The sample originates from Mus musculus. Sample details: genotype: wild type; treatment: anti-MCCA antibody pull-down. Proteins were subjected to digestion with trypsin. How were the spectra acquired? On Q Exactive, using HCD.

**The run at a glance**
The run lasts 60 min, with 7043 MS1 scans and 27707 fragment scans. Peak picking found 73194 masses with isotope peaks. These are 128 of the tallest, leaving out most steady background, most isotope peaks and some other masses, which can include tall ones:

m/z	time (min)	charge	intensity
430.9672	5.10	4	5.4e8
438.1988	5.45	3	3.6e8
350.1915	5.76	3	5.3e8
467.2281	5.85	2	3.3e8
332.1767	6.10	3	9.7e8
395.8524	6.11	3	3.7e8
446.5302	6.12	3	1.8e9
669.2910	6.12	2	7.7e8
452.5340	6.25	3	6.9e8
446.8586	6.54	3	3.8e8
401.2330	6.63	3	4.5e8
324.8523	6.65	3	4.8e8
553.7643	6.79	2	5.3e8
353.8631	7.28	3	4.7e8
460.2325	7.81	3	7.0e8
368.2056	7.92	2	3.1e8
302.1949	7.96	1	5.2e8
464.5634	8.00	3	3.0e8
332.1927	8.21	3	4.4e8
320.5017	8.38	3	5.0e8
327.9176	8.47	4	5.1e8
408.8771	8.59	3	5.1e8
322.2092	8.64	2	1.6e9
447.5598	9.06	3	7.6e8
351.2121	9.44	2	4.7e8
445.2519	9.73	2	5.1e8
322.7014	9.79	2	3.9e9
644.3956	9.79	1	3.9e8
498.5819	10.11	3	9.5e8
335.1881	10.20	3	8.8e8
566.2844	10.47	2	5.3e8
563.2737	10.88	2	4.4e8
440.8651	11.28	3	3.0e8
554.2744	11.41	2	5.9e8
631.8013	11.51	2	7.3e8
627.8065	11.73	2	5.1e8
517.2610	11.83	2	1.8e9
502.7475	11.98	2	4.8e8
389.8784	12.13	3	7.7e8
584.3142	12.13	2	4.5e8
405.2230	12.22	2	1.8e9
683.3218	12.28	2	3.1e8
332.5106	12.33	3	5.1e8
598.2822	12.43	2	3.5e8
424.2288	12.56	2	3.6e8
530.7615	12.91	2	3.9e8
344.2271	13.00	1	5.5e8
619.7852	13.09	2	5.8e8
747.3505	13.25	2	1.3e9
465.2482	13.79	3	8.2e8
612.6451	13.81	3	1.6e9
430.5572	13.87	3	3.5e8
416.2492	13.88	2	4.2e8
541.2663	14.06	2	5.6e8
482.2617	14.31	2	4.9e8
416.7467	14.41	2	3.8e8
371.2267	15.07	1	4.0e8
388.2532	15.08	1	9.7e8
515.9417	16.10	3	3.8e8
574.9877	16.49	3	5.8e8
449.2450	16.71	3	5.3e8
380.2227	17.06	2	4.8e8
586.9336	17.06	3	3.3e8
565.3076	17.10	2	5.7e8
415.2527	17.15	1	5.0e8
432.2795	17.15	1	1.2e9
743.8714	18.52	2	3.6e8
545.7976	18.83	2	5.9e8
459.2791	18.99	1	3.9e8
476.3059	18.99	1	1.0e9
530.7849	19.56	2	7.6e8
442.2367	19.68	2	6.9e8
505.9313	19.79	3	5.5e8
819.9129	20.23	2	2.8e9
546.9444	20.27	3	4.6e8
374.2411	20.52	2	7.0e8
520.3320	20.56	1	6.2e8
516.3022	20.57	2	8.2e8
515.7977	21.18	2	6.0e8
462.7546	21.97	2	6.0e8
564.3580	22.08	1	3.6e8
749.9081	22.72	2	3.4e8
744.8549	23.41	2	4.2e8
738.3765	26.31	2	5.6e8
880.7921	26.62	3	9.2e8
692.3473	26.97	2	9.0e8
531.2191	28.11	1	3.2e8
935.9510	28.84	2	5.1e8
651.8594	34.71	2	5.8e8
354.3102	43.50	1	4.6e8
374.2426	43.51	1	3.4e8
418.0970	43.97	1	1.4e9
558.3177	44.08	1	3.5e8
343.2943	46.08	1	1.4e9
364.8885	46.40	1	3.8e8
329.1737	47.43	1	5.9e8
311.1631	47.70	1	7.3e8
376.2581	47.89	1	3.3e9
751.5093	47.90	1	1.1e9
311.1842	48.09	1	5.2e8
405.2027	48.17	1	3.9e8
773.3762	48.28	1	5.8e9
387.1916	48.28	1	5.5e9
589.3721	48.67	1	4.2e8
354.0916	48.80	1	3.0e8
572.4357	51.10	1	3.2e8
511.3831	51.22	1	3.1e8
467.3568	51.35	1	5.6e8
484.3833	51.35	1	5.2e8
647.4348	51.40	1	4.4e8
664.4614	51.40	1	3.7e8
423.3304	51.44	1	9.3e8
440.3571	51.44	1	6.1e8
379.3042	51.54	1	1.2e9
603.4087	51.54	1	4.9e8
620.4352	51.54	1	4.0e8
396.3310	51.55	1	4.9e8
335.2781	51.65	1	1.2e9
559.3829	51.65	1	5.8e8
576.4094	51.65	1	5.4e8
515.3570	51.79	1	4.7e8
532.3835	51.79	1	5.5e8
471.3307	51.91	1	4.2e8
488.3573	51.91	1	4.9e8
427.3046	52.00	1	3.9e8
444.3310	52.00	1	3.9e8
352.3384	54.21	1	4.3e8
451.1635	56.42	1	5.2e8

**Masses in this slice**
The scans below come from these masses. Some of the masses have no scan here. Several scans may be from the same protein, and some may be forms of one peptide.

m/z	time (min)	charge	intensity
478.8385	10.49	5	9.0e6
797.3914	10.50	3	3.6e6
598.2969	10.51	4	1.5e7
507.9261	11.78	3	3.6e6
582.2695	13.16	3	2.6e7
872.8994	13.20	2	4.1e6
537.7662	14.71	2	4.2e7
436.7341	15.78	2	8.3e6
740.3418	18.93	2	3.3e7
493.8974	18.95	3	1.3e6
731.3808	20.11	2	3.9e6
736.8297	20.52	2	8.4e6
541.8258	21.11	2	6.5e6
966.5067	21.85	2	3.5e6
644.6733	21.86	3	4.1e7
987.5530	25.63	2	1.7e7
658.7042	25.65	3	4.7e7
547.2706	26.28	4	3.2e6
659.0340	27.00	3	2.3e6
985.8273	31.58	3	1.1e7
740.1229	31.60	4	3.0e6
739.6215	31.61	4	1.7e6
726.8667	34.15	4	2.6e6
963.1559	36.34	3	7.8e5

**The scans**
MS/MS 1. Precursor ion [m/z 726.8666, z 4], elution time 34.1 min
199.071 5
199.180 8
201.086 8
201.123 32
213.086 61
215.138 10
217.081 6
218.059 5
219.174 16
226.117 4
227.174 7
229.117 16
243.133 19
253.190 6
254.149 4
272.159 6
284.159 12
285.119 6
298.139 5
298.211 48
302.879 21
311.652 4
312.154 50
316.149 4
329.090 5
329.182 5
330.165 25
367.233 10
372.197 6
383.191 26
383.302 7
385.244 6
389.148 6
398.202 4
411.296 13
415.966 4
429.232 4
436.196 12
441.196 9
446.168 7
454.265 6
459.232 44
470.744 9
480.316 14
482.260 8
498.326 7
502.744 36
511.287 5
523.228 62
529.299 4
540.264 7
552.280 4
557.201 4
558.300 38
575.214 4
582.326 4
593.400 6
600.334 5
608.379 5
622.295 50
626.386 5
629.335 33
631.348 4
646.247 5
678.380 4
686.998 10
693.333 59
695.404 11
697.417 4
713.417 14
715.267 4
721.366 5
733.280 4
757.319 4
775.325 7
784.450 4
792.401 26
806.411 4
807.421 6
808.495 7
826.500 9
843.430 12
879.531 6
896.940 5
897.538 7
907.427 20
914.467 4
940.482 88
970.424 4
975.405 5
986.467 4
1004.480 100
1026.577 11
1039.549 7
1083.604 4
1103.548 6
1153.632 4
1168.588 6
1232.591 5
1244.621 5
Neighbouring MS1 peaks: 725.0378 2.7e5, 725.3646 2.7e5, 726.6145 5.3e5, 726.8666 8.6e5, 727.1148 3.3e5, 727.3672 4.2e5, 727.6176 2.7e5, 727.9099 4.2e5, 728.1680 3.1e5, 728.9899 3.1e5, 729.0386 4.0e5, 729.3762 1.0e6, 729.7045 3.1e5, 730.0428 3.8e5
Peak assignments: 436.20 y3 +NM(ox)R, 523.23 y4 +S, 622.30 y5 +V, 311.65 y5^2, 693.33 y6 +A, 792.40 y7 +V, 907.43 y8 +D, 1004.48 y9 +P, 502.74 y9^2, 1103.55 y10 +V, 552.28 y10^2, 1232.59 y11 +E, 298.21 b3 +ALL, 411.30 b4 +L, 498.33 b5 +S, 626.39 b6 +Q, 713.42 b7 +S, 826.50 b8 +L, 897.54 b9 +A, 1026.58 b10 +E, 1083.60 b11 +G, 372.20 y3-64, 459.23 y4-64, 558.30 y5-64, 629.34 y6-64, 843.43 y8-64, 940.48 y9-64, 986.47 y9-18, 470.74 y9-64^2, 1039.55 y10-64, 1168.59 y11-64, 480.32 b5-18, 608.38 b6-18, 695.40 b7-18, 808.50 b8-18, 879.53 b9-18, 383.30 a4, 199.07 int(ES-18), 199.18 int(LL-28), 201.09 int(AE), 201.12 int(LS), 213.09 int(PD), 215.14 int(LE-28), 217.08 int(ES), 218.06 int(GC(cam)), 227.17 int(LL), 229.12 int(VE), 243.13 int(LE), 254.15 int(SLA-18), 272.16 int(SLA), 298.14 int(VES-18), 312.15 int(VPD), 316.15 int(VES), 329.18 int(LSQ), 330.17 int(ESL), 383.19 int(PDVA), 389.15 int(C(cam)VE), 429.23 int(VESL), 441.20 int(EVPD), 446.17 int(EGC(cam)V), 482.26 int(PDVAV)
Matches:
1. ALLLSQSLAEGC(cam)VESLEVPDVAVSNM(ox)R at M+1 (confident)
Protein: Titin (Ttn, A2ASS6)

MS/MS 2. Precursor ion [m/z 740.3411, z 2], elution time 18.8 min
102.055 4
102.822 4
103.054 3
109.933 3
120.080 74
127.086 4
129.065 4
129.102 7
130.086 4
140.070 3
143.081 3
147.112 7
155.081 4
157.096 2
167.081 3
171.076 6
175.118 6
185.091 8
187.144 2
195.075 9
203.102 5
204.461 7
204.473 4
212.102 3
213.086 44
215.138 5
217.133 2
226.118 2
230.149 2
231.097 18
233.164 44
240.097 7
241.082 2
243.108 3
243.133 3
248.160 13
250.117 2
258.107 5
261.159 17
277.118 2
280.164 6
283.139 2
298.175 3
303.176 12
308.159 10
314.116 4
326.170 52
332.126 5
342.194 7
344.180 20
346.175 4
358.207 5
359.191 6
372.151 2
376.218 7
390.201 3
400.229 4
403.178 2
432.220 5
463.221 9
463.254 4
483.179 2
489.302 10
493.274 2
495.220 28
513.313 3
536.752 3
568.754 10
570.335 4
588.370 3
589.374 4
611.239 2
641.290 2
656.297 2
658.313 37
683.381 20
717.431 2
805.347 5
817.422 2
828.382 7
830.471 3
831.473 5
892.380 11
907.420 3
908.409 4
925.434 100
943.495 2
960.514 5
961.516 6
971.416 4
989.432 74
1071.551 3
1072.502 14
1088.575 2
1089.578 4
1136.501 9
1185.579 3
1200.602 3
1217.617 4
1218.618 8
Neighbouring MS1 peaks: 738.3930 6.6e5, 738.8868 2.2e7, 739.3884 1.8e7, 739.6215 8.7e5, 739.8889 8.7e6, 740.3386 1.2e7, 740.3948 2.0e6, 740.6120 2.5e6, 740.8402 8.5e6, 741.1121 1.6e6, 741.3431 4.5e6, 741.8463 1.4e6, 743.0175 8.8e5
Peak assignments: 175.12 y1 +R, 303.18 y2 +Q, 432.22 y3 +E, 658.31 y5 +PE, 805.35 y6 +M(ox), 403.18 y6^2, 892.38 y7 +S, 989.43 y8 +P, 495.22 y8^2, 1136.50 y9 +F, 568.75 y9^2, 231.10 b2 +ET, 344.18 b3 +L, 641.29 y5-17, 828.38 y7-64, 925.43 y8-64, 971.42 y8-18, 463.22 y8-64^2, 1072.50 y9-64, 536.75 y9-64^2, 1185.58 y10-64, 213.09 b2-18, 326.17 b3-18, 102.06 a1, 203.10 a2, 157.10 int(PS-28), 167.08 int(PS-18), 185.09 int(PS), 187.14 int(TL-28), 215.14 int(TL), 233.16 int(LF-28), 240.10 int(EQ-18), 258.11 int(EQ), 261.16 int(LF), 314.12 int(PSM(ox)-18), 332.13 int(PSM(ox)), 120.08 immonium F
Matches:
1. ETLFPSM(ox)PEEQR (confident)
Protein: Titin (Ttn, A2ASS6)

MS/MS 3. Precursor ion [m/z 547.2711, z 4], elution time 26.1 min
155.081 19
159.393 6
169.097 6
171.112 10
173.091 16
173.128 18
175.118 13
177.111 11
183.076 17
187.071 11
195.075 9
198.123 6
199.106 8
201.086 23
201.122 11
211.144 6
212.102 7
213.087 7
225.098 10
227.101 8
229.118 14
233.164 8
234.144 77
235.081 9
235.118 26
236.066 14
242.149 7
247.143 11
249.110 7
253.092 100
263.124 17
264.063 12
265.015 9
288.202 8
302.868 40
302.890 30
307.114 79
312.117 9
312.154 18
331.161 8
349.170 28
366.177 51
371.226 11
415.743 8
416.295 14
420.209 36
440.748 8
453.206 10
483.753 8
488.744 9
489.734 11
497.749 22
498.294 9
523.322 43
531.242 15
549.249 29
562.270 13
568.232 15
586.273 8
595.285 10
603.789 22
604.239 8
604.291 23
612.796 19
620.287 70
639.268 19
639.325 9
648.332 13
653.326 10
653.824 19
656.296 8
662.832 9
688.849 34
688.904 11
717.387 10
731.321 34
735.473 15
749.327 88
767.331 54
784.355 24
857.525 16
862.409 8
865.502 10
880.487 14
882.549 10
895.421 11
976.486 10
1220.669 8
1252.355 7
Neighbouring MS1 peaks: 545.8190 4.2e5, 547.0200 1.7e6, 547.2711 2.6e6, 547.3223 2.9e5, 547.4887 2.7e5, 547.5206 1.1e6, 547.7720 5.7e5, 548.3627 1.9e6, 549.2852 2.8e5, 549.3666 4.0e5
Peak assignments: 234.14 y2 +SK, 349.17 y3 +D, 420.21 y4 +A, 549.25 y5 +E, 620.29 y6 +A, 749.33 y7 +E, 862.41 y8 +I, 253.09 b2 +DH, 366.18 b3 +L, 453.21 b4 +S, 568.23 b5 +D, 639.27 b6 +A, 767.33 b7 +Q, 895.42 b8 +K, 497.75 b9^2 +V, 562.27 b10^2 +E, 612.80 b11^2 +T, 331.16 y3-18, 531.24 y5-18, 731.32 y7-18, 235.08 b2-18, 976.49 b9-18, 488.74 b9-18^2, 603.79 b11-18^2, 653.33 b12-18^2, 225.10 a2, 173.09 int(EA-28), 173.13 int(LS-28), 183.08 int(EA-18), 187.07 int(DA), 201.09 int(EA), 201.12 int(LS), 229.12 int(VE), 604.29 b11-18^2+i, 653.82 b12-18^2+i
Matches:
1. DHLSDAQKVETVIEAEADSK at M+1 (confident)
Protein: Titin (Ttn, A2ASS6)

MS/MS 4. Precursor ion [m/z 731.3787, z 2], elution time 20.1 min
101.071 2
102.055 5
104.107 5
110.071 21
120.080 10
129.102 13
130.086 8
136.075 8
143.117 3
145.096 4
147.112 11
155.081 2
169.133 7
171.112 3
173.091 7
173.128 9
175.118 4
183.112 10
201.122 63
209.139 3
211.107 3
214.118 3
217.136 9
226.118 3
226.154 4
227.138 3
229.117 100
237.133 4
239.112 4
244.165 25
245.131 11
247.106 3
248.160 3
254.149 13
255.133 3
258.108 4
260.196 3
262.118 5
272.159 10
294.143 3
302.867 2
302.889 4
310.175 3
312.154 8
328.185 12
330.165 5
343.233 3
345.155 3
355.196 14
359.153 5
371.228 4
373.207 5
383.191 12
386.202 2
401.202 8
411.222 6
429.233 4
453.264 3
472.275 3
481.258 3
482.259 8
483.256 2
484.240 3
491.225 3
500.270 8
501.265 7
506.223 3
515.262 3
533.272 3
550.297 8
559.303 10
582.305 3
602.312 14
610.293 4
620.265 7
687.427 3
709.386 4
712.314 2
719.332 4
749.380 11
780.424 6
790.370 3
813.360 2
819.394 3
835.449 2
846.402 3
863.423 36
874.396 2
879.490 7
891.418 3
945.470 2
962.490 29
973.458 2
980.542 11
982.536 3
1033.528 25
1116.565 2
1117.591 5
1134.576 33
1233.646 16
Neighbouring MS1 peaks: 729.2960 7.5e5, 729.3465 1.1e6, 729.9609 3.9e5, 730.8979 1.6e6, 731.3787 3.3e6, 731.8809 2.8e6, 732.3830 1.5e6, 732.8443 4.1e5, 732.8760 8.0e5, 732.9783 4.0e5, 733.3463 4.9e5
Peak assignments: 147.11 y1 +K, 244.17 y2 +P, 373.21 y3 +E, 501.27 y4 +Q, 602.31 y5 +T, 749.38 y6 +F, 863.42 y7 +N, 962.49 y8 +V, 1033.53 y9 +A, 1134.58 y10 +T, 1233.65 y11 +V, 229.12 b2 +VE, 328.19 b3 +V, 429.23 b4 +T, 500.27 b5 +A, 129.10 y1-18, 130.09 y1-17, 226.15 y2-18, 227.14 y2-17, 355.20 y3-18, 483.26 y4-18, 484.24 y4-17, 846.40 y7-17, 945.47 y8-17, 1116.57 y10-18, 211.11 b2-18, 310.18 b3-18, 411.22 b4-18, 482.26 b5-18, 201.12 a2, 472.28 a5, 143.12 int(AV-28), 145.10 int(TA-28), 155.08 int(TA-18), 171.11 int(AV), 173.09 int(TA), 214.12 int(VN), 254.15 int(VTA-18), 258.11 int(QE), 262.12 int(NF), 272.16 int(VTA), 312.15 int(EVT-18), 330.17 int(EVT), 359.15 int(TQE), 371.23 int(VTAV), 386.20 int(TAVN), 401.20 int(EVTA), 491.23 int(NFTQ), 506.22 int(FTQE), 101.07 immonium Q, 102.06 immonium E, 120.08 immonium F
Matches:
1. VEVTAVNFTQEPK (confident)
Protein: Titin (Ttn, A2ASS6)

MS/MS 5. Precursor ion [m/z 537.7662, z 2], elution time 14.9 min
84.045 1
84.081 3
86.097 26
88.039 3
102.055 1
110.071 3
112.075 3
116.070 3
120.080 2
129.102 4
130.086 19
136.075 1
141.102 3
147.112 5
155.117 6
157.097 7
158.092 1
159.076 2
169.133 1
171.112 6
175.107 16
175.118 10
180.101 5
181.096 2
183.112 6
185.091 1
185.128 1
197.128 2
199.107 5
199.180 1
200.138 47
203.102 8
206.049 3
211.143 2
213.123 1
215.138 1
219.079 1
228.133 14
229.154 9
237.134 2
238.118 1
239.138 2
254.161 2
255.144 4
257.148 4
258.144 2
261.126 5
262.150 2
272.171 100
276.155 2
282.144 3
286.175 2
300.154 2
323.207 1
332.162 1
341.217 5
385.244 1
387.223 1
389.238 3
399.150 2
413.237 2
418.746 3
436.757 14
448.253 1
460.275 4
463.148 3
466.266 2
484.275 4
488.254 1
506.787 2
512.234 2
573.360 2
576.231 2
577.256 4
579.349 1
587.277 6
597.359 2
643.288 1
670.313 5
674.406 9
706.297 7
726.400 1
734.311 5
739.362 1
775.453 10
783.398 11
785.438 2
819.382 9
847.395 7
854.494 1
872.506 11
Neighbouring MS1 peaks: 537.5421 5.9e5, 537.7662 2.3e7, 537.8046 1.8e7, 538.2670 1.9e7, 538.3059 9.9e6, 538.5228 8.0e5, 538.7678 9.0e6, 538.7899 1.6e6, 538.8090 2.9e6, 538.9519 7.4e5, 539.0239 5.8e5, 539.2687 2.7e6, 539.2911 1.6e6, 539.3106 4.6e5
Peak assignments: 175.12 y1 +R, 272.17 y2 +P, 587.28 y5 +AED, 734.31 y6 +M(ox), 847.40 y7 +L, 228.13 b2 +NI, 341.22 b3 +L, 488.25 b4 +M(ox), 158.09 y1-17, 254.16 y2-18, 255.14 y2-17, 670.31 y6-64, 783.40 y7-64, 323.21 b3-18, 739.36 b7-64, 200.14 a2, 219.08 int(M(ox)A), 261.13 int(LM(ox)), 332.16 int(LM(ox)A), 463.15 int(M(ox)AED), 84.05 immonium E-18, 86.10 immonium L/I, 88.04 immonium D, 102.06 immonium E
Matches:
1. NILM(ox)AEDPR (confident)
Protein: Titin (Ttn, A2ASS6)
Likely also present: TTPTTLALEK, charge 2, m/z 537.80; its peaks: 147.11 y1, 203.10 b2, 276.16 y2, 300.15 b3, 389.24 y3, 460.28 y4, 573.36 y5, 674.41 y6, 775.45 y7, 872.51 y8

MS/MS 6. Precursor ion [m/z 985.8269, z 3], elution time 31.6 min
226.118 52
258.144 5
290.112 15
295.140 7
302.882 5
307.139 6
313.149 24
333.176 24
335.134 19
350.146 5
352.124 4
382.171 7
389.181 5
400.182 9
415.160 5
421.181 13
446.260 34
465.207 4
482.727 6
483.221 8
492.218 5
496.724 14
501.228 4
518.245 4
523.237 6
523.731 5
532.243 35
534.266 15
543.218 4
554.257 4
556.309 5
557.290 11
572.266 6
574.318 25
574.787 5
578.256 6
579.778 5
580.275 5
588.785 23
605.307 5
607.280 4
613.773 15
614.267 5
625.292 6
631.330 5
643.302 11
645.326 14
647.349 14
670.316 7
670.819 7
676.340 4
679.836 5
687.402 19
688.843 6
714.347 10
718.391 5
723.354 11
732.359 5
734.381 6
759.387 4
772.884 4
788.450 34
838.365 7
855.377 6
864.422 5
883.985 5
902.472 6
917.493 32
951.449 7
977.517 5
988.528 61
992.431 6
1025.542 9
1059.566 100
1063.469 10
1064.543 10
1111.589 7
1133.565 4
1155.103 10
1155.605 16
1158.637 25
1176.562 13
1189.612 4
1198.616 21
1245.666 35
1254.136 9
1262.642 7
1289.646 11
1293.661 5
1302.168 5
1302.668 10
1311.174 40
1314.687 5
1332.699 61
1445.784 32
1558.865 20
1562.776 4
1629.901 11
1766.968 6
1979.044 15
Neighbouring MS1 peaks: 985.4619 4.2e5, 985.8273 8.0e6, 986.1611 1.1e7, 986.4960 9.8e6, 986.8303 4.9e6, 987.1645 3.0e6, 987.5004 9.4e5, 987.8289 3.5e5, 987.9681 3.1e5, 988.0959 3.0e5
Peak assignments: 333.18 y3 +GEK, 446.26 y4 +L, 574.32 y5 +Q, 687.40 y6 +L, 788.45 y7 +T, 917.49 y8 +E, 988.53 y9 +A, 1059.57 y10 +A, 1158.64 y11 +V, 1245.67 y12 +S, 1332.70 y13 +S, 1445.78 y14 +L, 1558.87 y15 +L, 1629.90 y16 +A, 1766.97 y17 +H, 883.99 y17^2, 1979.04 y19 +PD, 1025.54 y20^2 +A, 1111.59 y22^2 +TA, 1155.10 y23^2 +S, 1198.62 y24^2 +S, 1262.64 y25^2 +Q, 1311.17 y26^2 +P, 335.13 b3 +GNY, 258.14 y2-18, 556.31 y5-18, 557.29 y5-17, 1314.69 y13-18, 1189.61 y24-18^2, 1254.14 y25-17^2, 1302.17 y26-18^2, 1302.67 y26-17^2, 415.16 b4-17, 543.22 b5-17, 307.14 a3, 226.12 int(PQ), 295.14 int(PQS-18), 313.15 int(PQS), 350.15 int(PDH), 389.18 int(YPQ), 400.18 int(PQSS), 421.18 int(APDH), 501.23 int(PQSST), 534.27 int(PDHAL), 572.27 int(PQSSTA), 647.35 int(PDHALL), 1155.61 y23^2+i
Matches:
1. GNYPQSSTAAPDHALLSSVAAETLQLGEK (confident)
Protein: Titin (Ttn, A2ASS6)

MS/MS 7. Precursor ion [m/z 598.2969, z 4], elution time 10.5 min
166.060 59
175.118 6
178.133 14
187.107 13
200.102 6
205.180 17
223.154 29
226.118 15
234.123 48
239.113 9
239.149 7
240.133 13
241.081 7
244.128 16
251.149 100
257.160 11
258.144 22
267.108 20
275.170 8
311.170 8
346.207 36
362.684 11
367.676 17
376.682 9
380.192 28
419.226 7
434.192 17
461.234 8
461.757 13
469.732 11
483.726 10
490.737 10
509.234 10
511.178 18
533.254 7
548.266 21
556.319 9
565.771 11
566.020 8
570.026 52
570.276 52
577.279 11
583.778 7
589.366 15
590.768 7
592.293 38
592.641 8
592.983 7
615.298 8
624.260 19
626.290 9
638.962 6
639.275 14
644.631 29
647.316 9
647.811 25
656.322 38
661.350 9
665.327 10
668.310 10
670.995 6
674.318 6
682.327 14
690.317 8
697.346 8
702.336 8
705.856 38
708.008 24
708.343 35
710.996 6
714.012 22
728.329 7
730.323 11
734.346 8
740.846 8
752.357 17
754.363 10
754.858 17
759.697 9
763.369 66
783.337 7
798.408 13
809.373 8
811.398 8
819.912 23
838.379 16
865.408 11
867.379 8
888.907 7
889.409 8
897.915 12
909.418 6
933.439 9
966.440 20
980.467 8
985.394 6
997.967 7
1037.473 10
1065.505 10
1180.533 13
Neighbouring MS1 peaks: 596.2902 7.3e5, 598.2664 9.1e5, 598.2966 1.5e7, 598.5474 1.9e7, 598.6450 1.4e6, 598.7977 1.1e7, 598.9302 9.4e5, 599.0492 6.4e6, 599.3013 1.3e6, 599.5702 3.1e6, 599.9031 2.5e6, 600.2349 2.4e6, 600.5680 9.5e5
Peak assignments: 275.17 y2 +QK, 346.21 y3 +A, 461.23 y4 +D, 548.27 y5 +S, 661.35 y6 +L, 798.41 y7 +H, 592.29 y11^2, 656.32 y12^2 +Q, 705.86 y13^2 +V, 763.37 y14^2 +D, 819.91 y15^2 +I, 671.00 y18^3 +EDK, 714.01 y19^3 +E, 759.70 y20^3 +H, 570.03 y20^4, 251.15 b2 +IH, 380.19 b3 +E, 509.23 b4 +E, 624.26 b5 +D, 752.36 b6 +K, 376.68 b6^2, 980.47 b8 +ID, 490.74 b8^2, 865.41 b15^2, 577.28 b15^3, 682.33 b18^3 +LSD, 257.16 y2-18, 258.14 y2-17, 583.78 y11-17^2, 647.32 y12-18^2, 647.81 y12-17^2, 697.35 y13-17^2, 754.36 y14-18^2, 754.86 y14-17^2, 811.40 y15-17^2, 734.35 b6-18, 367.68 b6-18^2, 223.15 a2, 200.10 int(AQ), 239.11 int(HE-28), 244.13 int(DK), 267.11 int(HE), 511.18 int(HEED), 570.28 y20^4+i
Matches:
1. IHEEDKIDVQGGRDHLSDAQK (confident)
Protein: Titin (Ttn, A2ASS6)

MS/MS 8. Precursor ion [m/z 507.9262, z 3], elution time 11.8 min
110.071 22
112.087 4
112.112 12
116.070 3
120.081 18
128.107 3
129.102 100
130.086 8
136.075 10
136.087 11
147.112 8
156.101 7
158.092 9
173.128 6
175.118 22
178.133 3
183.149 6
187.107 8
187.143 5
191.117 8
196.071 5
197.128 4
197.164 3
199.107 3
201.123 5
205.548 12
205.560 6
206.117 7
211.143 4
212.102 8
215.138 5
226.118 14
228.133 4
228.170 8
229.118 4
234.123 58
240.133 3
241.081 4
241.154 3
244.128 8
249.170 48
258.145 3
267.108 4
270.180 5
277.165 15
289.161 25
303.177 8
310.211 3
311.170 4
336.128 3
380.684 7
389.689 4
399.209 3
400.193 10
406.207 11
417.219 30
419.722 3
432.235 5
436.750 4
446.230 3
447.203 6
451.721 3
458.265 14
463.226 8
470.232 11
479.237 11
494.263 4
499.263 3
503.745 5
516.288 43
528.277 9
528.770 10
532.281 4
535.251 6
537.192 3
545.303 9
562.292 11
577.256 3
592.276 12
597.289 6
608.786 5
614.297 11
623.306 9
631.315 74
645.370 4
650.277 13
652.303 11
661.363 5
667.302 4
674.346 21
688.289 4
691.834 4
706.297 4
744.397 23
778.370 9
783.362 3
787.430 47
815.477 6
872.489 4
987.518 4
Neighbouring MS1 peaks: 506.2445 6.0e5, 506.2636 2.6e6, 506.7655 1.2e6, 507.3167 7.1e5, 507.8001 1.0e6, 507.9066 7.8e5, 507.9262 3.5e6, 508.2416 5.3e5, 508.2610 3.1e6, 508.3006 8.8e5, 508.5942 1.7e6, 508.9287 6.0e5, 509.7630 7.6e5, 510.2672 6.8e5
Peak assignments: 175.12 y1 +R, 289.16 y3 +GG, 417.22 y4 +Q, 516.29 y5 +V, 631.32 y6 +D, 744.40 y7 +I, 872.49 y8 +K, 436.75 y8^2, 987.52 y9 +D, 494.26 y9^2, 623.31 y11^2 +EE, 691.83 y12^2 +H, 277.17 b2 +(+26)-IH, 406.21 b3 +E, 535.25 b4 +E, 650.28 b5 +D, 778.37 b6 +K, 389.69 b6^2, 446.23 b7^2 +I, 503.75 b8^2 +D, 158.09 y1-17, 399.21 y4-18, 400.19 y4-17, 499.26 y5-17, 380.68 b6-18^2, 112.11 a1, 249.17 a2, 201.12 int(ID-28), 228.13 int(VQ), 229.12 int(ID), 244.13 int(DK), 267.11 int(HE), 110.07 immonium H, 112.09 immonium R-17
Matches:
1. (+26)-IHEEDKIDVQGGR (probable)
Protein: Titin (Ttn, A2ASS6)

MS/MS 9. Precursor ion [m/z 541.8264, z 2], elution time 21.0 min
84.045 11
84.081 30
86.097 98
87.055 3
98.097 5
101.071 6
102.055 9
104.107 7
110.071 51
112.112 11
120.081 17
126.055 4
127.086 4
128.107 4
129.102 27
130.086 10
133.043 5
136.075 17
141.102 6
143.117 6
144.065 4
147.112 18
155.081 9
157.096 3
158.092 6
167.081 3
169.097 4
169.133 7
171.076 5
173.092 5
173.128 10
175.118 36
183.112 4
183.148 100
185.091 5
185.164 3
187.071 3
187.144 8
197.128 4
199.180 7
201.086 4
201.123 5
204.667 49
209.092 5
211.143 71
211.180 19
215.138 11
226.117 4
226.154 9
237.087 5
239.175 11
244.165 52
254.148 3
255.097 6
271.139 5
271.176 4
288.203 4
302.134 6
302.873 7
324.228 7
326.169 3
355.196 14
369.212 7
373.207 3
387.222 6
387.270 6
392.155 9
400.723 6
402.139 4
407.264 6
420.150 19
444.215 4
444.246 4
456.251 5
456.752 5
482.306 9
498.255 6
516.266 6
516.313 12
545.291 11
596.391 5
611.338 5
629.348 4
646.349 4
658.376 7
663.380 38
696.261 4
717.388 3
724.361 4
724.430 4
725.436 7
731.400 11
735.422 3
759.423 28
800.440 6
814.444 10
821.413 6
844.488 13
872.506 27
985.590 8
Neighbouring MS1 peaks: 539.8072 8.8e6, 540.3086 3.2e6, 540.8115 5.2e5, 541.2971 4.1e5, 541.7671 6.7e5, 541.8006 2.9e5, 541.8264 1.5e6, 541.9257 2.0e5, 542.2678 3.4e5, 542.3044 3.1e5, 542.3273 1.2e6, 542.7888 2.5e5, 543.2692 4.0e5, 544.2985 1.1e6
Peak assignments: 147.11 y1 +K, 244.17 y2 +P, 373.21 y3 +E, 444.25 y4 +A, 545.29 y5 +T, 658.38 y6 +L, 759.42 y7 +T, 872.51 y8 +I, 985.59 y9 +L, 211.14 b2 +PL, 324.23 b3 +I, 129.10 y1-18, 130.09 y1-17, 226.15 y2-18, 355.20 y3-18, 407.26 b4-18, 183.15 a2, 302.13 int(TAE), 387.22 int(TLTA), 84.05 immonium E-18, 84.08 immonium K-17, 86.10 immonium L/I, 102.06 immonium E
Matches:
1. PLITLTAEPK (confident)
Protein: Titin (Ttn, A2ASS6)

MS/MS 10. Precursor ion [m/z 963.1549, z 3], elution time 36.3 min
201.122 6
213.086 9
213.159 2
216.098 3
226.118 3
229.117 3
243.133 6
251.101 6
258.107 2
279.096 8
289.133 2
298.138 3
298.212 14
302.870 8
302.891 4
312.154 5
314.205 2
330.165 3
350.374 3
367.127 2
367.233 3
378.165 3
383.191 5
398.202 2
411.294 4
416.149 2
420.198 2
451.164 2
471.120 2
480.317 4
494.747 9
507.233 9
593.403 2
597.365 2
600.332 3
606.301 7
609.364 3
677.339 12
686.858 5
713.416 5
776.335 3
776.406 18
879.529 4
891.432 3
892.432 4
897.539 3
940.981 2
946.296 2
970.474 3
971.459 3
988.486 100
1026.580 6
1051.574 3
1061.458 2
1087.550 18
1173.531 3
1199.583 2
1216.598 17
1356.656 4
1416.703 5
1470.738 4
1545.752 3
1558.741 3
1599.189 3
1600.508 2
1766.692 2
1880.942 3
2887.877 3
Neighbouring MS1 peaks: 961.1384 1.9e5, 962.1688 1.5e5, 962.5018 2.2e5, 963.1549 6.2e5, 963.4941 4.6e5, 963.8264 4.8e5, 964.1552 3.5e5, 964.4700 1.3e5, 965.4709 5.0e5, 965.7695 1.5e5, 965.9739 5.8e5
Peak assignments: 420.20 y3 +NMR, 507.23 y4 +S, 606.30 y5 +V, 677.34 y6 +A, 776.41 y7 +V, 891.43 y8 +D, 988.49 y9 +P, 494.75 y9^2, 1087.55 y10 +V, 1216.60 y11 +E, 1416.70 y13 +SL, 1545.75 y14 +E, 298.21 b3 +ALL, 411.29 b4 +L, 713.42 b7 +SQS, 897.54 b9 +LA, 1026.58 b10 +E, 289.13 y2-17, 330.17 y6-18^2, 970.47 y9-18, 971.46 y9-17, 480.32 b5-18, 609.36 b6-17, 879.53 b9-18, 201.12 int(LS), 213.09 int(PD), 216.10 int(SQ), 229.12 int(VE), 243.13 int(LE), 258.11 int(AEG), 312.15 int(VPD), 314.21 int(LLS), 383.19 int(PDVA)
Matches:
1. ALLLSQSLAEGC(cam)VESLEVPDVAVSNMR (confident)
Protein: Titin (Ttn, A2ASS6)

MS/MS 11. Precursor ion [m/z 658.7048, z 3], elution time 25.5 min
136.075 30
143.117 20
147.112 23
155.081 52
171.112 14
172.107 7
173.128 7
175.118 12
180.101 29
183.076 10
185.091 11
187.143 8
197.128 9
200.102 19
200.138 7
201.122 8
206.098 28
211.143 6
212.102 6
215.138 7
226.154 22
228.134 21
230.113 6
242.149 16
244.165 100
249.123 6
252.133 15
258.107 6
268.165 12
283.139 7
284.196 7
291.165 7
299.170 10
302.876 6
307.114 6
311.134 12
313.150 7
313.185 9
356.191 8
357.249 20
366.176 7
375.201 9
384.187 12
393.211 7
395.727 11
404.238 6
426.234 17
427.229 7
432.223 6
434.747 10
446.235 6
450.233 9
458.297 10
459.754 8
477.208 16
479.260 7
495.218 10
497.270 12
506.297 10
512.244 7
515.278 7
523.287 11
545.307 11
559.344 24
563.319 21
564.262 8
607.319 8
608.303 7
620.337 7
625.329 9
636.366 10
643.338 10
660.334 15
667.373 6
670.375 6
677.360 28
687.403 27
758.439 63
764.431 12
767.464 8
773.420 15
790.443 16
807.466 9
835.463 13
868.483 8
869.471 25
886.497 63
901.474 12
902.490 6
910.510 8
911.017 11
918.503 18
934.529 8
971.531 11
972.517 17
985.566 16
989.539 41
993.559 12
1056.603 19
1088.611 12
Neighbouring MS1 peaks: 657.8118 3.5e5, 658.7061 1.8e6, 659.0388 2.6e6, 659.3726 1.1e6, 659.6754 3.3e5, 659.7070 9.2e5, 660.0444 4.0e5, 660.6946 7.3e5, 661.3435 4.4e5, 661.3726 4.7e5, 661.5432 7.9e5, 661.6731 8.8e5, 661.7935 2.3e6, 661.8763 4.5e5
Peak assignments: 147.11 y1 +K, 244.17 y2 +P, 357.25 y3 +L, 458.30 y4 +T, 559.34 y5 +T, 687.40 y6 +Q, 758.44 y7 +A, 886.50 y8 +Q, 985.57 y9 +V, 1056.60 y10 +A, 910.51 y17^2, 155.08 b2 +GP, 252.13 b3 +P, 450.23 b5 +PT, 563.32 b6 +L, 677.36 b7 +N, 790.44 b8 +L, 918.50 b9 +Q, 989.54 b10 +A, 1088.61 b11 +V, 226.15 y2-18, 670.38 y6-17, 868.48 y8-18, 869.47 y8-17, 434.75 y8-18^2, 432.22 b5-18, 545.31 b6-18, 660.33 b7-17, 773.42 b8-17, 901.47 b9-17, 971.53 b10-18, 972.52 b10-17, 143.12 int(AV-28), 171.11 int(AV), 172.11 int(QA-28), 187.14 int(TL-28), 197.13 int(TL-18), 200.10 int(QA), 200.14 int(LN-28), 211.14 int(LP), 212.10 int(QT-18), 215.14 int(TL), 228.13 int(LN), 230.11 int(QT), 242.15 int(LQ), 299.17 int(QAV), 313.19 int(LQA), 356.19 int(NLQ), 393.21 int(PPPT), 426.23 int(PTLN), 427.23 int(NLQA), 506.30 int(PPPTL), 523.29 int(PPTLN), 620.34 int(PPPTLN), 636.37 int(PPTLNL), 667.37 int(PTLNLQ), 911.02 y17^2+i
Matches:
1. GPPPTLNLQAVQAQTTLPK (confident)
Protein: Titin (Ttn, A2ASS6)

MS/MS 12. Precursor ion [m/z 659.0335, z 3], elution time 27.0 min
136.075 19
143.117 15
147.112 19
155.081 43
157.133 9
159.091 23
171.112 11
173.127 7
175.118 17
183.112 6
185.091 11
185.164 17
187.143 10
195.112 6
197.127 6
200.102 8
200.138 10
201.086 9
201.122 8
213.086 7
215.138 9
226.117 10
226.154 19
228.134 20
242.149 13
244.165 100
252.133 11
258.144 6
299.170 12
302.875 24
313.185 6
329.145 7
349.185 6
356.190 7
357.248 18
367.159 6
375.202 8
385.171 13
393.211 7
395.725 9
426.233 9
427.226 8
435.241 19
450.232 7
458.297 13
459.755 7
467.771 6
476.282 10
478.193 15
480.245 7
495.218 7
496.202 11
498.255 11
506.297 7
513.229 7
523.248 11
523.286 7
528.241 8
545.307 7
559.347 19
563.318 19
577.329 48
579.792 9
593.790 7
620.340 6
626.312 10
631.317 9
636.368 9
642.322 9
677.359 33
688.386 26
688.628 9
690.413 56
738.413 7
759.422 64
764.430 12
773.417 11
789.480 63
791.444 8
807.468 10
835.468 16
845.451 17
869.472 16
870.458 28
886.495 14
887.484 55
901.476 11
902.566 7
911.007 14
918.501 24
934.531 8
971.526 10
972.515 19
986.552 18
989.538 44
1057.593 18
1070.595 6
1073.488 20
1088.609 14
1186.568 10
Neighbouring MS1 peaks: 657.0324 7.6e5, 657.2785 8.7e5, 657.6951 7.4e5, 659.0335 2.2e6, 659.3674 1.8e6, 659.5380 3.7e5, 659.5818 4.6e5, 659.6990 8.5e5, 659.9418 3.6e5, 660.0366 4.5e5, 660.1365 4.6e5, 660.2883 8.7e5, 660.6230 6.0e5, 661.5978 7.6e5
Relative to scan 11, this peptide measures about 0.99 Da heavier. Recurring here: that scan's b9, b10, b11, y1, y2, y3, y4 and y5. Moved by the same mass: that scan's y6 to 688.39, y7 to 759.42, y8 to 887.48, y9 to 986.55, y10 to 1057.59.
Peak assignments: 147.11 y1 +K, 244.17 y2 +P, 357.25 y3 +L, 458.30 y4 +T, 559.35 y5 +T, 688.39 y6 +Q(deam), 759.42 y7 +A, 887.48 y8 +Q, 986.55 y9 +V, 1057.59 y10 +A, 911.01 y17^2, 155.08 b2 +GP, 252.13 b3 +P, 349.19 b4 +P, 450.23 b5 +T, 563.32 b6 +L, 677.36 b7 +N, 918.50 b9 +LQ, 989.54 b10 +A, 1088.61 b11 +V, 226.15 y2-18, 869.47 y8-18, 870.46 y8-17, 435.24 y8-18^2, 545.31 b6-18, 773.42 b8-17, 901.48 b9-17, 971.53 b10-18, 972.52 b10-17, 1070.60 b11-18, 143.12 int(AV-28), 171.11 int(AV), 187.14 int(TL-28), 195.11 int(PP), 197.13 int(TL-18), 200.10 int(QA), 200.14 int(LN-28), 201.09 int(AQ(deam)), 215.14 int(TL), 228.13 int(LN), 242.15 int(LQ), 299.17 int(QAV), 313.19 int(LQA), 329.15 int(QAQ(deam)), 356.19 int(NLQ), 393.21 int(PPPT), 426.23 int(PTLN), 427.23 int(NLQA), 506.30 int(PPPTL), 523.29 int(PPTLN), 620.34 int(PPPTLN), 636.37 int(PPTLNL)
Matches:
1. GPPPTLNLQAVQAQ(deam)TTLPK (confident)
Protein: Titin (Ttn, A2ASS6)

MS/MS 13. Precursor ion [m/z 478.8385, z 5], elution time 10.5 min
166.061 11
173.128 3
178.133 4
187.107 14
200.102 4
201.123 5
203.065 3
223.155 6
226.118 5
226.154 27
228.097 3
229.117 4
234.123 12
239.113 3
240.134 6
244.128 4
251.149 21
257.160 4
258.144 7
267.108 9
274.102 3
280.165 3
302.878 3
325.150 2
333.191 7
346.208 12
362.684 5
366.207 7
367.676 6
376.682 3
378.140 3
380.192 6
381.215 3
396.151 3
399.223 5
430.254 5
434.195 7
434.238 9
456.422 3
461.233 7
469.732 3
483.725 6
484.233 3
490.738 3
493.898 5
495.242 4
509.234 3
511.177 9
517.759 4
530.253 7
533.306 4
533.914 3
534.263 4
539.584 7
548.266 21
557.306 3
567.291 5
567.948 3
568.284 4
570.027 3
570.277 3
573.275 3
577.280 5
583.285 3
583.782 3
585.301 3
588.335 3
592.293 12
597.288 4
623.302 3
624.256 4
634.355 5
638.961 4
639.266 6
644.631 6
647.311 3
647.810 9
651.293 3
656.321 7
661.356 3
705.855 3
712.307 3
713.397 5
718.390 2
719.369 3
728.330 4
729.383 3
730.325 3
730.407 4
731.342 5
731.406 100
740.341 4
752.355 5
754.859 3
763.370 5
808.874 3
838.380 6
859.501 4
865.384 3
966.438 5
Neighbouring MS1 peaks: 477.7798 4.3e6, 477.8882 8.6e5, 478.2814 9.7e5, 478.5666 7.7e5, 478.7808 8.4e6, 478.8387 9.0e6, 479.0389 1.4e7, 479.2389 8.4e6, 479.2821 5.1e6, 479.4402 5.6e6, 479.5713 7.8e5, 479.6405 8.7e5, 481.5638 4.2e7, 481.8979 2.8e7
The same neutral mass as scan 7, in a different charge state and at about the same time. The peaks in common include that scan's y3, y4, y5, y6, y11^2, y12^2, y13^2 and y14^2.
Peak assignments: 346.21 y3 +AQK, 461.23 y4 +D, 548.27 y5 +S, 661.36 y6 +L, 592.29 y11^2, 656.32 y12^2 +Q, 705.86 y13^2 +V, 763.37 y14^2 +D, 251.15 b2 +IH, 380.19 b3 +E, 509.23 b4 +E, 624.26 b5 +D, 752.36 b6 +K, 376.68 b6^2, 490.74 b8^2 +ID, 577.28 b15^3, 257.16 y2-18, 258.14 y2-17, 530.25 y5-18, 583.29 y11-18^2, 583.78 y11-17^2, 647.31 y12-18^2, 647.81 y12-17^2, 754.86 y14-17^2, 367.68 b6-18^2, 223.16 a2, 274.10 int(SDA), 378.14 int(HEE-18), 396.15 int(HEE), 511.18 int(HEED)
Matches:
1. IHEEDKIDVQGGRDHLSDAQK (confident)
Protein: Titin (Ttn, A2ASS6)

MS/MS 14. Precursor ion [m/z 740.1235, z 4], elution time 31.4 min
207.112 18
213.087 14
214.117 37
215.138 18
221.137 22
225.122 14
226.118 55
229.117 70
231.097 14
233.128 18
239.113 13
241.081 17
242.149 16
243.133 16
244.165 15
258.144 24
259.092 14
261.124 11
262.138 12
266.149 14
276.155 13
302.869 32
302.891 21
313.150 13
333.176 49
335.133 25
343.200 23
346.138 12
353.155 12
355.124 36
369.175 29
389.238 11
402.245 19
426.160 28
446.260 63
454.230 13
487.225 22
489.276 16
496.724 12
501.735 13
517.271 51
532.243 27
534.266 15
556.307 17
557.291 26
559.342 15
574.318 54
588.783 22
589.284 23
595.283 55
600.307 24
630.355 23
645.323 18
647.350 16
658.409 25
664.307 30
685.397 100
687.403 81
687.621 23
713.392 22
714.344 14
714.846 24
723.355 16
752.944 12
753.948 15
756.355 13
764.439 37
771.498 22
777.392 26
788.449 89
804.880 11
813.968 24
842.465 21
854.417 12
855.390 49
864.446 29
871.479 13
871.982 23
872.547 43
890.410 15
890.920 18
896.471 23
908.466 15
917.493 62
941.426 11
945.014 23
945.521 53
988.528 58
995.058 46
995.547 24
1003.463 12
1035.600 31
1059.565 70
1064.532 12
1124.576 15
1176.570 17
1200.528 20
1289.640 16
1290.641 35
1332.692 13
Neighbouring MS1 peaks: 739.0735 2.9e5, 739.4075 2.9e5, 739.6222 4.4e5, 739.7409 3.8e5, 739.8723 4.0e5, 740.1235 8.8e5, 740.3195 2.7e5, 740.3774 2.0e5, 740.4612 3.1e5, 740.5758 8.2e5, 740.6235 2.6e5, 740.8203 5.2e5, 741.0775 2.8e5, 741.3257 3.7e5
Peak assignments: 276.16 y2 +EK, 333.18 y3 +G, 446.26 y4 +L, 574.32 y5 +Q, 687.40 y6 +L, 788.45 y7 +T, 917.49 y8 +E, 988.53 y9 +A, 1059.57 y10 +A, 1332.69 y13 +SSV, 335.13 b3 +GNY, 258.14 y2-18, 556.31 y5-18, 557.29 y5-17, 890.41 b18-18^2, 242.15 int(VAA), 313.15 int(PQS), 534.27 int(PDHAL), 647.35 int(PDHALL)
Matches:
1. GNYPQSSTAAPDHALLSSVAAETLQLGEK at M+2 (probable)
Protein: Titin (Ttn, A2ASS6)

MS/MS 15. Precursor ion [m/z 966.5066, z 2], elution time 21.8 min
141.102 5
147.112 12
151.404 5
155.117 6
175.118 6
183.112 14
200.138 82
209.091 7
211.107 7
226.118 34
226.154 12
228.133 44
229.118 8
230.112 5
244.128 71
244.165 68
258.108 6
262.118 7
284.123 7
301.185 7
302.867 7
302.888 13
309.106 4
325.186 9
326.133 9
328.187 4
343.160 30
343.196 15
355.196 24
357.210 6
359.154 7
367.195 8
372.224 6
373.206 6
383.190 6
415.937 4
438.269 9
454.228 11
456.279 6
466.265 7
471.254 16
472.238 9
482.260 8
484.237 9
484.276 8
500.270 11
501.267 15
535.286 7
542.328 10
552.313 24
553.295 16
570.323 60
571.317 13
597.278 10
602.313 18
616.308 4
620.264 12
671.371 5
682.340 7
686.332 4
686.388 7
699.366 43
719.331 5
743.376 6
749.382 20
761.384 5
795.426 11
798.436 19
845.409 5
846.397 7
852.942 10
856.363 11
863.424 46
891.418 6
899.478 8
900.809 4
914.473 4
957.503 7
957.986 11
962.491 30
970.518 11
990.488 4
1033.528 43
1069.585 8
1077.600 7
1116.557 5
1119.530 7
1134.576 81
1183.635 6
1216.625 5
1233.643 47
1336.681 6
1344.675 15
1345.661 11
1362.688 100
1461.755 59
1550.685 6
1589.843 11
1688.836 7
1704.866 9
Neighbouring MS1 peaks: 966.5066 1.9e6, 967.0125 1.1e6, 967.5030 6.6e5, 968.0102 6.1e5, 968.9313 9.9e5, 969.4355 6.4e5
Compared with scan 4, the neutral mass is about 470.26 Da heavier. The peaks in common include that scan's y4, y5, y6, y7, y8, y9, y10 and y11. Moved by the same mass: scan 4's b2 to 699.37 (b6 here), b3 to 798.44 (b7 here), b4 to 899.48 (b8 here), b5 to 970.52 (b9 here).
Peak assignments: 147.11 y1 +K, 244.17 y2 +P, 373.21 y3 +E, 501.27 y4 +Q, 602.31 y5 +T, 749.38 y6 +F, 863.42 y7 +N, 962.49 y8 +V, 1033.53 y9 +A, 1134.58 y10 +T, 1233.64 y11 +V, 1362.69 y12 +E, 1461.76 y13 +V, 1589.84 y14 +K, 795.43 y14^2, 1704.87 y15 +D, 852.94 y15^2, 228.13 b2 +NI, 343.16 b3 +D, 471.25 b4 +K, 570.32 b5 +V, 699.37 b6 +E, 798.44 b7 +V, 899.48 b8 +T, 970.52 b9 +A, 1069.59 b10 +V, 1183.64 b11 +N, 1688.84 b15, 226.15 y2-18, 355.20 y3-18, 484.24 y4-17, 845.41 y7-18, 846.40 y7-17, 1116.56 y10-18, 1216.63 y11-17, 1344.68 y12-18, 1345.66 y12-17, 211.11 b2-17, 326.13 b3-17, 454.23 b4-17, 552.31 b5-18, 553.30 b5-17, 682.34 b6-17, 200.14 a2, 542.33 a5, 671.37 a6, 957.50 parent-18^2, 957.99 parent-17^2, 229.12 int(ID), 230.11 int(TQ), 244.13 int(DK), 258.11 int(QE), 262.12 int(NF), 328.19 int(VEV), 343.20 int(DKV), 357.21 int(IDK), 359.15 int(TQE), 456.28 int(IDKV), 472.24 int(DKVE)
Matches:
1. NIDKVEVTAVNFTQEPK (confident)
Protein: Titin (Ttn, A2ASS6)
Likely also present: LRLPQVSPADSGDYVC(cam)R, charge 2, m/z 966.98; its peaks: 175.12 y1, 597.28 y4, 856.36 y7, 1077.60 b10, 1336.68 b13, 1550.69 y14

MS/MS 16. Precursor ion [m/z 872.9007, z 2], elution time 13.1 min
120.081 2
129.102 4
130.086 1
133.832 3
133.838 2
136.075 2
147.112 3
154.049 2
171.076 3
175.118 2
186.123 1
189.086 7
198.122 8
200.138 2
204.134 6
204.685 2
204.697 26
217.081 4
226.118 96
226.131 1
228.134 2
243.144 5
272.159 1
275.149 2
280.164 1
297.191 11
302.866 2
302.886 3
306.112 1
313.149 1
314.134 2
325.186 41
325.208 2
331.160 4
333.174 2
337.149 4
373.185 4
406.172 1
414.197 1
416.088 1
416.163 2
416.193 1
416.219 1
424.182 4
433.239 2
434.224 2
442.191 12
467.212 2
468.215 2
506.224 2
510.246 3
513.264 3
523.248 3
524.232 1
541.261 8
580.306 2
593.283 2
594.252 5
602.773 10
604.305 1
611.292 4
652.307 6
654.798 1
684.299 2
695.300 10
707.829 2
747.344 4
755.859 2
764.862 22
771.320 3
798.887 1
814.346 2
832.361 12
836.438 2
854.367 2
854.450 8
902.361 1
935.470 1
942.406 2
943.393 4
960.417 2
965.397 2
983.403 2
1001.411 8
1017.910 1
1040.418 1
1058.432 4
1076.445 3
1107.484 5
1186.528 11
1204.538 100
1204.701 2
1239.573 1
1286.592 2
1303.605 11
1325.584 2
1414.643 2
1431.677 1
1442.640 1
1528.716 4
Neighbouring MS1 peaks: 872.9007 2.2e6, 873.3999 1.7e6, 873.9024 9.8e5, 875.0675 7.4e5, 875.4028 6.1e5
Peak assignments: 147.11 y1 +K, 204.13 y2 +G, 333.17 y3 +E, 434.22 y4 +T, 594.25 y5 +C(cam), 695.30 y6 +T, 832.36 y7 +H, 960.42 y8 +Q, 1107.48 y9 +F, 1204.54 y10 +P, 602.77 y10^2, 1303.61 y11 +V, 652.31 y11^2, 1431.68 y12 +Q, 1528.72 y13 +P, 764.86 y13^2, 217.08 b2 +SE, 314.13 b3 +P, 442.19 b4 +Q, 541.26 b5 +V, 129.10 y1-18, 130.09 y1-17, 186.12 y2-18, 814.35 y7-18, 942.41 y8-18, 943.39 y8-17, 1186.53 y10-18, 1414.64 y12-17, 707.83 y12-17^2, 755.86 y13-18^2, 424.18 b4-18, 523.25 b5-18, 524.23 b5-17, 189.09 a2, 414.20 a4, 513.26 a5, 198.12 int(PQ-28), 200.14 int(QV-28), 226.12 int(PQ), 228.13 int(QV), 325.19 int(PQV), 373.19 int(PFQ), 510.25 int(PFQH), 611.29 int(PFQHT), 771.32 int(PFQHTC(cam)), 120.08 immonium F
Matches:
1. SEPQVPFQHTC(cam)TEGK (confident)
Protein: Titin (Ttn, A2ASS6)

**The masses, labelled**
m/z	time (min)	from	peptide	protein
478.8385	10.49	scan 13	IHEEDKIDVQGGRDHLSDAQK	Ttn
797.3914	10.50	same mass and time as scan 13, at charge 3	IHEEDKIDVQGGRDHLSDAQK	Ttn
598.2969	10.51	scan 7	IHEEDKIDVQGGRDHLSDAQK	Ttn
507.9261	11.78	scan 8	(+26)-IHEEDKIDVQGGR	Ttn
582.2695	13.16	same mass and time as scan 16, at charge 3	SEPQVPFQHTC(cam)TEGK	Ttn
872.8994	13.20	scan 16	SEPQVPFQHTC(cam)TEGK	Ttn
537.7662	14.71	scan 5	NILM(ox)AEDPR	Ttn
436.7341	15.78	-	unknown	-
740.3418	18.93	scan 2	ETLFPSM(ox)PEEQR	Ttn
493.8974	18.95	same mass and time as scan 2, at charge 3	ETLFPSM(ox)PEEQR	Ttn
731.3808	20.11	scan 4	VEVTAVNFTQEPK	Ttn
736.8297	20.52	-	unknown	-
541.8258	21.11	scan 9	PLITLTAEPK	Ttn
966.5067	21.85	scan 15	NIDKVEVTAVNFTQEPK	Ttn
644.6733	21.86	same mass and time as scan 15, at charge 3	NIDKVEVTAVNFTQEPK	Ttn
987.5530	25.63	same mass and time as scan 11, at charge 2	GPPPTLNLQAVQAQTTLPK	Ttn
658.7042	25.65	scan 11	GPPPTLNLQAVQAQTTLPK	Ttn
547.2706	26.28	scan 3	DHLSDAQKVETVIEAEADSK at M+1	Ttn
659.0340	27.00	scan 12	GPPPTLNLQAVQAQ(deam)TTLPK	Ttn
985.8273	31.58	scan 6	GNYPQSSTAAPDHALLSSVAAETLQLGEK	Ttn
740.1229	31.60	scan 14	GNYPQSSTAAPDHALLSSVAAETLQLGEK at M+2	Ttn
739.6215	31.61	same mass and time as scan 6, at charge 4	GNYPQSSTAAPDHALLSSVAAETLQLGEK	Ttn
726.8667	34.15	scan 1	ALLLSQSLAEGC(cam)VESLEVPDVAVSNM(ox)R at M+1	Ttn
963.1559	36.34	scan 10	ALLLSQSLAEGC(cam)VESLEVPDVAVSNMR	Ttn

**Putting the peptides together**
- Scans 1, 2, 3, 4, 5, 6, 7, 8, 9, 10, 11, 12, 13, 14, 15 and 16: 12 peptides of Titin (Ttn, A2ASS6). These scans cover residues 3829-3847, 3876-3914, 3925-3966, 4045-4056, 4085-4101 and 4150-4191 of its 35213 residues.